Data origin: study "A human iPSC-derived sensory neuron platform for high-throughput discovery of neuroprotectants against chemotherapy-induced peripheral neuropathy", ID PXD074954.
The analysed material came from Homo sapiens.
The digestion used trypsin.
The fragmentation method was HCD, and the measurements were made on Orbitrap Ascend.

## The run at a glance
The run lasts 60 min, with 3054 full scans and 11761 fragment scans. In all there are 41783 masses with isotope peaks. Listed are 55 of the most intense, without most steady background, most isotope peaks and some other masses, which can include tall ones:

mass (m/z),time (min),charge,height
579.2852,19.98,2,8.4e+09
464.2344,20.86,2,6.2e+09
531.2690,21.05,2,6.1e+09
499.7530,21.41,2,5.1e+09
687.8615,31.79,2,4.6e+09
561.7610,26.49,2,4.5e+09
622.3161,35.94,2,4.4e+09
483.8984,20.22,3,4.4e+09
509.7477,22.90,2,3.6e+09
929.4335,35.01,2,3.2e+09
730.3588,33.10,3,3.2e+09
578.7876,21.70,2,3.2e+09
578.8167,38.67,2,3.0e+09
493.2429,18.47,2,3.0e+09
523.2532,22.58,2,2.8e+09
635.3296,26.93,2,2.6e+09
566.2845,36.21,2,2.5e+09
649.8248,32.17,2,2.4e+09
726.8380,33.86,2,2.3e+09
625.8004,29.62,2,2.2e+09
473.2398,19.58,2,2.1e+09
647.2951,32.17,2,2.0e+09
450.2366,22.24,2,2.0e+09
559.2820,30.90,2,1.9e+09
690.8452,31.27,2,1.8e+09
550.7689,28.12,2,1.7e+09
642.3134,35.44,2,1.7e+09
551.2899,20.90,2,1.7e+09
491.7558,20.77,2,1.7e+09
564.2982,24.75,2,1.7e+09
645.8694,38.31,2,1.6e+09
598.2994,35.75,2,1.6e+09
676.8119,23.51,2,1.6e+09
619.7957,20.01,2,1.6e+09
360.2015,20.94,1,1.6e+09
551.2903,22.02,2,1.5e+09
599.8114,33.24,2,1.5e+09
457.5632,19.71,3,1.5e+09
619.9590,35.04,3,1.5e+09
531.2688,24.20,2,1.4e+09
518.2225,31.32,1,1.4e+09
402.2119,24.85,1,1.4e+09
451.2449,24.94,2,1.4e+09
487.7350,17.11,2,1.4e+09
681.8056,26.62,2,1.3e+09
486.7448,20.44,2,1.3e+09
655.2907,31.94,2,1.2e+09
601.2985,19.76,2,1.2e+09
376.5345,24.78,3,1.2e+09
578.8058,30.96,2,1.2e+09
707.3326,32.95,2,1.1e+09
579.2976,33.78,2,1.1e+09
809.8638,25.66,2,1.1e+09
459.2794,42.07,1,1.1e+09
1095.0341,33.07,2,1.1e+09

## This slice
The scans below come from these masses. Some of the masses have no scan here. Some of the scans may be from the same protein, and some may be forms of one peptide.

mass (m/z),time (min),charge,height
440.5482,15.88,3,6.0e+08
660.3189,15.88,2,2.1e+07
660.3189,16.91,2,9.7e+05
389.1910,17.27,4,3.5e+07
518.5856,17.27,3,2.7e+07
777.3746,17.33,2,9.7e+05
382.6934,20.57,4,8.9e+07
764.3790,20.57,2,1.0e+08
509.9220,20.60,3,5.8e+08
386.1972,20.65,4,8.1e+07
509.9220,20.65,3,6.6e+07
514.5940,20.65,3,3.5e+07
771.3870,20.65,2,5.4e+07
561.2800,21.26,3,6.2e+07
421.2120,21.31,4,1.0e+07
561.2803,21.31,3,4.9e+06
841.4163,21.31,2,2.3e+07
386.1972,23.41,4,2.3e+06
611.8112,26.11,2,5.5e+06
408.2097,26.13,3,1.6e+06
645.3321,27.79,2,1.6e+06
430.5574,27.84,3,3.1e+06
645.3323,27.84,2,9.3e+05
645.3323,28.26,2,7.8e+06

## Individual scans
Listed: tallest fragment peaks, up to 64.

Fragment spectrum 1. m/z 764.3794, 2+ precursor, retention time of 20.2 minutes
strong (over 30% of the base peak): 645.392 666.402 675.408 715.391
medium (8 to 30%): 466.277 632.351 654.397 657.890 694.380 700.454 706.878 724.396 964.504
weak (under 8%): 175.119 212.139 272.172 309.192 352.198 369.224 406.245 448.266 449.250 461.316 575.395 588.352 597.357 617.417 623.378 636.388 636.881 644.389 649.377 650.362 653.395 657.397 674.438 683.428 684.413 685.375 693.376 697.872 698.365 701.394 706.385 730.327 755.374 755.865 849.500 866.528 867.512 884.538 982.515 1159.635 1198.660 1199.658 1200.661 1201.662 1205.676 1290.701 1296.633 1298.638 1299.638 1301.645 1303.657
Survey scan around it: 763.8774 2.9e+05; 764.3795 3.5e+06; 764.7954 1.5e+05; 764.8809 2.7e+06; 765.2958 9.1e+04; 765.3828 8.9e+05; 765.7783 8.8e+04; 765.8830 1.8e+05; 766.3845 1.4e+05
Shortlist: {"[+304.2071]-RRT[+79.9663]PS[+79.9663]PPPR": "secure"}
Peaks accounted for: p-H3PO4^2 = 715.391, y(4) = 466.277, b(5)-H3PO4 = 964.504, b(3)-H3PO4 = 700.454, y(6)-H3PO4 = 632.351, y(4)-H2O = 448.266, b(1) = 461.316, y(6) = 730.327, y(1) = 175.119, y(3) = 369.224, y(2) = 272.172, p-H2O^2 = 755.374, y(4)-NH3 = 449.250, p-NH3^2 = 755.865, b(2) = 617.417, y(3)-NH3 = 352.198

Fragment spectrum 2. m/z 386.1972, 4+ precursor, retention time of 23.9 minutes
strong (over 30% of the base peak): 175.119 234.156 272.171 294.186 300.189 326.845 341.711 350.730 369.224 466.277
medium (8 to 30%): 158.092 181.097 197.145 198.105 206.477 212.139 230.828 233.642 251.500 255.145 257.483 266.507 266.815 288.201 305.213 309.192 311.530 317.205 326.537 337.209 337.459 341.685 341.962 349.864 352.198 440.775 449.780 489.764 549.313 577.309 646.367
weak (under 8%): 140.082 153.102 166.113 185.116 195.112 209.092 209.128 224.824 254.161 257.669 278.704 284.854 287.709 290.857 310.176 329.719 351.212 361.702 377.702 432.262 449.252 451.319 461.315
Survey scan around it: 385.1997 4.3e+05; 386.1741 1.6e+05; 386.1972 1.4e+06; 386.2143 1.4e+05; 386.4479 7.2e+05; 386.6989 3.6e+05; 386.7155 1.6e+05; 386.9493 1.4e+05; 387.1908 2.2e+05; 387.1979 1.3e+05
Shortlist: {"[+304.2071]-RRT[+79.9663]PT[+79.9663]PPPR": "secure"}
Peaks accounted for: y(4) = 466.277, y(3) = 369.224, y(1) = 175.119, b(3)-H3PO4^2 = 350.730, y(2) = 272.171, y(4)^2 = 233.642, b(5)-H3PO4^2 = 489.764, y(3)-NH3 = 352.198, y(2)-NH3 = 255.145, b(2)^3 = 206.477, b(3)^3 = 266.815, tag ion = 305.213, y(6)-H3PO4 = 646.367, y(1)-NH3 = 158.092, y(5)-H3PO4 = 549.313, p-H3PO4^4 = 361.702, y(3)^2 = 185.116, y(3)-H2O = 351.212, int PP = 195.112, y(4)-NH3 = 449.252, b(1) = 461.315, y(2)-H2O = 254.161

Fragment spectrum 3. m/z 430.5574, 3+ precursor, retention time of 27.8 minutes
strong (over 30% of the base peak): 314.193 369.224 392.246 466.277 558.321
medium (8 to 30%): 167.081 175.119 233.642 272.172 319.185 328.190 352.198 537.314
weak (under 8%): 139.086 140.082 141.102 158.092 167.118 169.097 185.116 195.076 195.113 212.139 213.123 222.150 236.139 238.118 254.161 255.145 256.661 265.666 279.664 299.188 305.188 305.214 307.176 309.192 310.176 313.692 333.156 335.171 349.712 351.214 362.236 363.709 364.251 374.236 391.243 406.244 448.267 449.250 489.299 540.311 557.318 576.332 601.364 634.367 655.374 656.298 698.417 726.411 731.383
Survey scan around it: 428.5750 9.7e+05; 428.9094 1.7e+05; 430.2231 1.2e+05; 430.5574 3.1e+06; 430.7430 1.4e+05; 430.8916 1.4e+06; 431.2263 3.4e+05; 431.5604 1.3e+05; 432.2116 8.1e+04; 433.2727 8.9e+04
Shortlist: {"[+304.2071]-SPS[+79.9663]PAPPPR": "secure"}
Peaks accounted for: y(4) = 466.277, b(3)-H3PO4 = 558.321, b(1) = 392.246, y(3) = 369.224, y(4)^2 = 233.642, y(1) = 175.119, y(5) = 537.314, y(2) = 272.172, y(3)-NH3 = 352.198, b(5)-H3PO4 = 726.411, y(4)-NH3 = 449.250, y(2)-NH3 = 255.145, a(1) = 364.251, int PA-CO = 141.102, tag ion = 305.214, y(3)-H2O = 351.214, b(4)-H3PO4 = 655.374, y(3)^2 = 185.116, int PP = 195.113, y(6) = 634.367, b(2) = 489.299, b(3) = 656.298, y(4)-H2O = 448.267, int PP-CO = 167.118, int PA = 169.097, y(2)-H2O = 254.161, y(1)-NH3 = 158.092

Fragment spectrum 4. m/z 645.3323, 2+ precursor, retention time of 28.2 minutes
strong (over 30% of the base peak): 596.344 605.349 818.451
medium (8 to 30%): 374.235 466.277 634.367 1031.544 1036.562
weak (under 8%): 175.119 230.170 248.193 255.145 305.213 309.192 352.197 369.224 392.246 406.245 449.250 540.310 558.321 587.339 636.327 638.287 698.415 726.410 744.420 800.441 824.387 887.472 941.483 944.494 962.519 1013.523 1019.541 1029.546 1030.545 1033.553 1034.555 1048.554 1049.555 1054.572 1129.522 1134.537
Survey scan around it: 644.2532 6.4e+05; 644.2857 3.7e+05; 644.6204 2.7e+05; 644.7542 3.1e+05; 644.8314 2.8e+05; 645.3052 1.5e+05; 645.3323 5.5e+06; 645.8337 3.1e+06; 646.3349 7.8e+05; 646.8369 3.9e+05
Same neutral mass as scan 3, at another charge and at about the same time. A modification may sit on another residue here, which would move the fragments between the two sites. The peaks in common include that scan's y(1), y(3), y(4) and y(6).
Shortlist: {"[+304.2071]-S[+79.9663]PSPAPPPR": "secure"}
Peaks accounted for: p-H3PO4^2 = 596.344, y(8) = 818.451, y(4) = 466.277, y(6) = 634.367, b(5)-H3PO4 = 726.410, y(4)-NH3 = 449.250, p-H2O^2 = 636.327, y(3)-NH3 = 352.197, b(3)-H2O = 638.287, b(5) = 824.387, b(3)-H3PO4 = 558.321, y(1) = 175.119, y(8)-H2O = 800.441, y(3) = 369.224, y(2)-NH3 = 255.145, tag ion = 305.213

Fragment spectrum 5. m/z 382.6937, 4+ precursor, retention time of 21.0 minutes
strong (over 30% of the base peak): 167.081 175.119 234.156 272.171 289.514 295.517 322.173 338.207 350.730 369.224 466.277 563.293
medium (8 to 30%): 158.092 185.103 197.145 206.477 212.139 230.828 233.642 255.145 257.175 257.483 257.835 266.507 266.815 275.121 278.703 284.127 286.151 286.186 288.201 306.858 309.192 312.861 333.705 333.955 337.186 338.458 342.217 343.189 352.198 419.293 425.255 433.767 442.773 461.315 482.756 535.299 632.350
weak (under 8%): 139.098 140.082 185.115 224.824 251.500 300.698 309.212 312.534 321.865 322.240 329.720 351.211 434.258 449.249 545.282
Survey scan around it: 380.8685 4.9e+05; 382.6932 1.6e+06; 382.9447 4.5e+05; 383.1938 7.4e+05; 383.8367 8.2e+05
The same neutral mass as scan 1, in a different charge state. Shared peaks include scan 1's b(1), y(1), y(2), y(3) and y(4).
Shortlist: {"[+304.2071]-RRT[+79.9663]PS[+79.9663]PPPR": "secure"}
Peaks accounted for: y(4) = 466.277, y(3) = 369.224, y(1) = 175.119, b(3)-H3PO4^2 = 350.730, y(2) = 272.171, b(1) = 461.315, y(4)^2 = 233.642, y(3)-NH3 = 352.198, b(5)-H3PO4^2 = 482.756, y(2)-NH3 = 255.145, b(2)^3 = 206.477, b(3)^3 = 266.815, y(6)-H3PO4 = 632.350, y(1)-NH3 = 158.092, y(5)-H3PO4 = 535.299, y(4)-NH3 = 449.249, y(3)-H2O = 351.211, b(2)^2 = 309.212, y(3)^2 = 185.115, b(2)-NH3^2 = 300.698

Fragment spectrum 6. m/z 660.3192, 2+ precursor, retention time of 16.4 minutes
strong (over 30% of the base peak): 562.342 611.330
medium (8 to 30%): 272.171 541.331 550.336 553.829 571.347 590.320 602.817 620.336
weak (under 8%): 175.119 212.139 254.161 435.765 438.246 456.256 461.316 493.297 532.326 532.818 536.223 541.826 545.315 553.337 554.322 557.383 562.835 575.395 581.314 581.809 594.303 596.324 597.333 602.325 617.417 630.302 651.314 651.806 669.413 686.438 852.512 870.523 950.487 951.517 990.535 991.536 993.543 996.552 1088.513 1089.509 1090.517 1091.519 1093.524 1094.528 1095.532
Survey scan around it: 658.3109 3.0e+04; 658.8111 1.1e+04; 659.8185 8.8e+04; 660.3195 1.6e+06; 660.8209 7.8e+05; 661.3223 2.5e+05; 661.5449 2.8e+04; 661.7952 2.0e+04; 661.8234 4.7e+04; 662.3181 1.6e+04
Shortlist: {"[+304.2071]-RRS[+79.9663]PS[+79.9663]PR": "secure"}
Peaks accounted for: p-H3PO4^2 = 611.330, y(2) = 272.171, y(4)-H3PO4 = 438.246, b(5)-H3PO4 = 950.487, b(3)-H3PO4 = 686.438, p-NH3^2 = 651.806, y(1) = 175.119, p-H2O^2 = 651.314, b(2) = 617.417, y(2)-H2O = 254.161, b(1) = 461.316, y(4) = 536.223

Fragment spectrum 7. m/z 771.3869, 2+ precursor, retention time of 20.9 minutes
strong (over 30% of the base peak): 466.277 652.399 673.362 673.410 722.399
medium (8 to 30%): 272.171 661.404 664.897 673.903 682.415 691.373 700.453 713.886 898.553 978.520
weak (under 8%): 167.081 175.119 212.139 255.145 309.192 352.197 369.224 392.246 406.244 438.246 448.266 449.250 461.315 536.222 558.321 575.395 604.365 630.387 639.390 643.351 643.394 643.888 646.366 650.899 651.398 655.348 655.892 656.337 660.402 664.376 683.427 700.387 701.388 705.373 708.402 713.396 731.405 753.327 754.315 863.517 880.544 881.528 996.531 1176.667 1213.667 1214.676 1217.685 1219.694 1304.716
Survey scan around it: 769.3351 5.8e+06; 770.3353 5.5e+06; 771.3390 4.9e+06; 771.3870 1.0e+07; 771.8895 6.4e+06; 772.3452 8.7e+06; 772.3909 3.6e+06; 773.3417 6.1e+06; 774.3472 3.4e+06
Same neutral mass as scan 2, at another charge, but 3 min earlier. Recurring here: that scan's b(1), y(1), y(2), y(3) and y(4).
Shortlist: {"[+304.2071]-RRT[+79.9663]PT[+79.9663]PPPR": "secure"}
Peaks accounted for: p-H3PO4^2 = 722.399, y(4) = 466.277, b(5)-H3PO4 = 978.520, y(2) = 272.171, b(3)-H3PO4 = 700.453, y(6)-H3PO4 = 646.366, y(4)-H2O = 448.266, y(1) = 175.119, y(4)-NH3 = 449.250, y(3) = 369.224, b(1) = 461.315, y(2)-NH3 = 255.145, y(3)-NH3 = 352.197

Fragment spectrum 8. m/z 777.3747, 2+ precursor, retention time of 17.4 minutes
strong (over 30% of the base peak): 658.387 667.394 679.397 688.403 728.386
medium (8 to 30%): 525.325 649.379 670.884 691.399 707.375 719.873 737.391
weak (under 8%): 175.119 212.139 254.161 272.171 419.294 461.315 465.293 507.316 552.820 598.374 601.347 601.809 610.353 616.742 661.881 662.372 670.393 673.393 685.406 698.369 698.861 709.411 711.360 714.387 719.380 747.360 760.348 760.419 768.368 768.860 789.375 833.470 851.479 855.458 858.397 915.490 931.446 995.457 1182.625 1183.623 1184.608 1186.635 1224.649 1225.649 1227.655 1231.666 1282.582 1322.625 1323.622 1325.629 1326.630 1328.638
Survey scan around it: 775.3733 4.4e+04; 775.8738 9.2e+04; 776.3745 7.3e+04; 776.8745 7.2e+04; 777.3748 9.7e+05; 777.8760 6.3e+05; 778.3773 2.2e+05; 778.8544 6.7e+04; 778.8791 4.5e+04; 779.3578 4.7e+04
Shortlist: {"[+304.2071]-RHS[+79.9663]PS[+79.9663]PRPR": "secure"}
Peaks accounted for: p-H3PO4^2 = 728.386, b(3)-H3PO4 = 667.394, y(6)-H3PO4 = 691.399, y(4) = 525.325, y(6) = 789.375, y(2) = 272.171, b(1) = 461.315, b(5)-H3PO4 = 931.446, y(4)-H2O = 507.316, y(1) = 175.119, p-NH3^2 = 768.860, p-H2O^2 = 768.368, y(2)-H2O = 254.161, b(2) = 598.374, b(7)-H3PO4 = 1184.608, b(3)-H2O = 747.360, b(7) = 1282.582, y(8)-H3PO4 = 995.457, y(7)-H3PO4 = 858.397

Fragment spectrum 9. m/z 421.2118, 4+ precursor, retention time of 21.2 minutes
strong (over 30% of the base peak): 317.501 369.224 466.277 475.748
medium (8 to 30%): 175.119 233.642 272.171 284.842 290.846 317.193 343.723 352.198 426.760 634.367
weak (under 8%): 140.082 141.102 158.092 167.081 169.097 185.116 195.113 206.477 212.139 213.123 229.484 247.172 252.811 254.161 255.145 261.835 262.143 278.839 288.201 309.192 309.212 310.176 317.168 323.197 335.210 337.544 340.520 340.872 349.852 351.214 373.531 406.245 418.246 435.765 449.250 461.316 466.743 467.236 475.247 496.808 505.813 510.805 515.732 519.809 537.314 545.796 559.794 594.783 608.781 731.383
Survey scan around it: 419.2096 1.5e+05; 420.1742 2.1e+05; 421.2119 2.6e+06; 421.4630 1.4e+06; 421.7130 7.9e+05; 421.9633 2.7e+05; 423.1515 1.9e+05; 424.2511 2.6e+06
Compared with scan 3, this peptide measures about 392.17 Da heavier. Recurring here: that scan's y(1), y(2), y(3), y(3)^2, y(4), y(4)^2, y(5) and y(6).
Shortlist: {"[+304.2071]-RRS[+79.9663]PS[+79.9663]PAPPPR": "secure"}
Peaks accounted for: y(4) = 466.277, b(5)-H3PO4^2 = 475.748, y(3) = 369.224, y(1) = 175.119, b(3)-H3PO4^2 = 343.723, y(4)^2 = 233.642, y(2) = 272.171, y(6) = 634.367, y(3)-NH3 = 352.198, int PA-CO = 141.102, y(2)-NH3 = 255.145, b(7)-H3PO4^2 = 559.794, y(4)-NH3 = 449.250, y(5) = 537.314, b(2)^2 = 309.212, b(3)^3 = 262.143, y(3)-H2O = 351.214, y(1)-NH3 = 158.092, int PP = 195.113, b(2)^3 = 206.477, b(5)-H2O^2 = 515.732, b(1) = 461.316, b(7)^2 = 608.781, y(3)^2 = 185.116, y(2)-H2O = 254.161, int PA = 169.097

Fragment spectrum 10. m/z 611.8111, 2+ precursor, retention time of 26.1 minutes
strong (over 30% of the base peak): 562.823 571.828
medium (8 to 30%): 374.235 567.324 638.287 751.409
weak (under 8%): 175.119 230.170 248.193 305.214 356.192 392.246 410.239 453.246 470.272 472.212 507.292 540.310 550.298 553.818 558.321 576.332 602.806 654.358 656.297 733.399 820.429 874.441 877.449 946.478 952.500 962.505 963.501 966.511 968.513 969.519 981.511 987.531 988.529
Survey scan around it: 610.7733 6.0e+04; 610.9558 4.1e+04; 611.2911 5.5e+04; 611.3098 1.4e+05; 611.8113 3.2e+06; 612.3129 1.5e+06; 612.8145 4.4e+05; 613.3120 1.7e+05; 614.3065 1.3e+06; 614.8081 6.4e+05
Shortlist: {"[+304.2071]-S[+79.9663]PSPPPTR": "secure"}
Peaks accounted for: p-H3PO4^2 = 562.823, y(7) = 751.409, y(5) = 567.324, b(3)-H2O = 638.287, y(5)-NH3 = 550.298, b(3)-H3PO4 = 558.321, y(1) = 175.119, p-H2O^2 = 602.806, y(4) = 470.272, y(4)-NH3 = 453.246, y(7)-H2O = 733.399, tag ion = 305.214, b(1) = 472.212, b(3) = 656.297, y(3)-NH3 = 356.192, y(6) = 654.358

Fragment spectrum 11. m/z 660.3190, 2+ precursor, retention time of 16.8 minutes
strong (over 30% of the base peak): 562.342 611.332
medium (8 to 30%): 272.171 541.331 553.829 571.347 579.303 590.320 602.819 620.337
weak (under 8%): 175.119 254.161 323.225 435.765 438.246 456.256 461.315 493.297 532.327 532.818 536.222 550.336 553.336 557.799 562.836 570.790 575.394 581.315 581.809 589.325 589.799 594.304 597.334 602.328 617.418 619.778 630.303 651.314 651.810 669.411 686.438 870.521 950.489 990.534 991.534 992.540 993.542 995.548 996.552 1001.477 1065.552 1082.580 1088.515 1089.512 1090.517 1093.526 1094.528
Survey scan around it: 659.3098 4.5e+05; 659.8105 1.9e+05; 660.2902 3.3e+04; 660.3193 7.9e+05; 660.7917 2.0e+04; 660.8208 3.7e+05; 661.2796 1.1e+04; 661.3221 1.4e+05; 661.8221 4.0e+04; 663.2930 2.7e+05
The same precursor as scan 6 and at about the same time. The peaks in common include that scan's b(1), b(2), y(1), y(2) and y(4).
Shortlist: {"[+304.2071]-RRS[+79.9663]PS[+79.9663]PR": "secure"}
Peaks accounted for: p-H3PO4^2 = 611.332, y(2) = 272.171, b(5)-H3PO4 = 950.489, y(4)-H3PO4 = 438.246, b(3)-H3PO4 = 686.438, y(1) = 175.119, p-NH3^2 = 651.810, p-H2O^2 = 651.314, b(1) = 461.315, y(2)-H2O = 254.161, b(2) = 617.418, y(4) = 536.222

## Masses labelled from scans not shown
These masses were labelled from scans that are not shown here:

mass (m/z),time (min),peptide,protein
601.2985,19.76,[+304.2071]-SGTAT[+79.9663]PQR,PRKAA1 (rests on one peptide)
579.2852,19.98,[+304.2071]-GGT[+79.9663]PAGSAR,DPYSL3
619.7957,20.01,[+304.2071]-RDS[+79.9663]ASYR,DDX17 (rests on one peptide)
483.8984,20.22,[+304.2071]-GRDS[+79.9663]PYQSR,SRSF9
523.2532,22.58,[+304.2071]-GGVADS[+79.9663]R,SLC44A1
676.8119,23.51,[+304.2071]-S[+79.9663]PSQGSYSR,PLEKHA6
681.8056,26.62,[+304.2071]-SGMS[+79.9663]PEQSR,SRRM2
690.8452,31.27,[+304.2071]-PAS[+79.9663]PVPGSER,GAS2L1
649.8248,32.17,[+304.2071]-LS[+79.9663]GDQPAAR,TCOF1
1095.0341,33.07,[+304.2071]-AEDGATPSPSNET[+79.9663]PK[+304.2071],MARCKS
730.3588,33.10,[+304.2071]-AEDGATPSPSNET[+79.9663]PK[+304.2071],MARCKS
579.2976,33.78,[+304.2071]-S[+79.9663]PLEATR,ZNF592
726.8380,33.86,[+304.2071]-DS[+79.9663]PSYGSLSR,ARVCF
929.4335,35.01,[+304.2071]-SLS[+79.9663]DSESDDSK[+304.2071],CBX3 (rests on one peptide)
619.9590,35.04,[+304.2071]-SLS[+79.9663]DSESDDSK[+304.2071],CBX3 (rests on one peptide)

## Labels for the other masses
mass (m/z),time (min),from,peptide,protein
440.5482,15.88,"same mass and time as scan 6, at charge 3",[+304.2071]-RRS[+79.9663]PS[+79.9663]PR,SRRM1 (or a close relative)
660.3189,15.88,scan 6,[+304.2071]-RRS[+79.9663]PS[+79.9663]PR,SRRM1 (or a close relative)
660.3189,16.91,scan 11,[+304.2071]-RRS[+79.9663]PS[+79.9663]PR,SRRM1 (or a close relative)
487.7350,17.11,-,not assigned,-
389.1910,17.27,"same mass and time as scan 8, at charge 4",[+304.2071]-RHS[+79.9663]PS[+79.9663]PRPR,SRRM1
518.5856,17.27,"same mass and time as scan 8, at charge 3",[+304.2071]-RHS[+79.9663]PS[+79.9663]PRPR,SRRM1
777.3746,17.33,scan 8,[+304.2071]-RHS[+79.9663]PS[+79.9663]PRPR,SRRM1
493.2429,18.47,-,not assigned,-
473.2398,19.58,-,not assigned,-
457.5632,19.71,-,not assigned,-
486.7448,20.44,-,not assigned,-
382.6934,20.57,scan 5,[+304.2071]-RRT[+79.9663]PS[+79.9663]PPPR,SRRM1
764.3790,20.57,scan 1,[+304.2071]-RRT[+79.9663]PS[+79.9663]PPPR,SRRM1
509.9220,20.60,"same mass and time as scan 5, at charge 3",[+304.2071]-RRT[+79.9663]PS[+79.9663]PPPR,SRRM1
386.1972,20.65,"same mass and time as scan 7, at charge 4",[+304.2071]-RRT[+79.9663]PT[+79.9663]PPPR,SRRM1
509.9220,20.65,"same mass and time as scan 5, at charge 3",[+304.2071]-RRT[+79.9663]PS[+79.9663]PPPR,SRRM1
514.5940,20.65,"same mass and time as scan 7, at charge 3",[+304.2071]-RRT[+79.9663]PT[+79.9663]PPPR,SRRM1
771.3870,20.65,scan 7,[+304.2071]-RRT[+79.9663]PT[+79.9663]PPPR,SRRM1
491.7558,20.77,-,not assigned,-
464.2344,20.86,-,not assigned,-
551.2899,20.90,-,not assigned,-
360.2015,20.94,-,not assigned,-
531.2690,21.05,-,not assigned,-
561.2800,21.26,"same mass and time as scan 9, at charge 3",[+304.2071]-RRS[+79.9663]PS[+79.9663]PAPPPR,SRRM1
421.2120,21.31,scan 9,[+304.2071]-RRS[+79.9663]PS[+79.9663]PAPPPR,SRRM1
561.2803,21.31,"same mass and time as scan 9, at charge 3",[+304.2071]-RRS[+79.9663]PS[+79.9663]PAPPPR,SRRM1
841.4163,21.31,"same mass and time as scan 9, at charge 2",[+304.2071]-RRS[+79.9663]PS[+79.9663]PAPPPR,SRRM1
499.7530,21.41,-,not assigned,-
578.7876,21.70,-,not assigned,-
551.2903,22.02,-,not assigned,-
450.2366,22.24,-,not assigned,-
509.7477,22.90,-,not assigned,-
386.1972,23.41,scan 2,[+304.2071]-RRT[+79.9663]PT[+79.9663]PPPR,SRRM1
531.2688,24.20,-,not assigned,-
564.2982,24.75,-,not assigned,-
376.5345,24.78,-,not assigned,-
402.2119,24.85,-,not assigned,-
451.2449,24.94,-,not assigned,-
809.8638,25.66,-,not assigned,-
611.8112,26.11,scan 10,[+304.2071]-S[+79.9663]PSPPPTR,SRRM1
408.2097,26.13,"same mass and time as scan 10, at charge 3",[+304.2071]-S[+79.9663]PSPPPTR,SRRM1
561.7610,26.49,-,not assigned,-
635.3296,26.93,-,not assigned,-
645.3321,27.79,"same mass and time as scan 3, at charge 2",[+304.2071]-SPS[+79.9663]PAPPPR,SRRM1
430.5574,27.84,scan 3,[+304.2071]-SPS[+79.9663]PAPPPR,SRRM1
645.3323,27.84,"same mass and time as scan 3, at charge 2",[+304.2071]-SPS[+79.9663]PAPPPR,SRRM1
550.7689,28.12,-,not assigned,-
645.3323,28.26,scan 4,[+304.2071]-S[+79.9663]PSPAPPPR,SRRM1
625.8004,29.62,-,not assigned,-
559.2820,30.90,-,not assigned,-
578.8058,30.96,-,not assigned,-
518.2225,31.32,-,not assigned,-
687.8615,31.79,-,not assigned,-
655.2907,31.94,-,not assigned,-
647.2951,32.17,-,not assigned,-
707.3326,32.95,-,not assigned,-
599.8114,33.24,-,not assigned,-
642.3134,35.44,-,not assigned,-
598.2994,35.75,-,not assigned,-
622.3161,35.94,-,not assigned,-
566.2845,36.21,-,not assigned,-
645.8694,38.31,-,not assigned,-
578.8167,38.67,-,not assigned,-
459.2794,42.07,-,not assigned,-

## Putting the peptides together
- Scans 1, 2, 3, 4, 5, 6, 7, 8, 9, 10 and 11: 7 peptides of Serine/arginine repetitive matrix protein 1 (SRRM1, Q8IYB3). These scans cover residues 549-556, 558-568, 570-594 and 681-689 of its 904 residues. 1 of the peptides could also come from a close relative.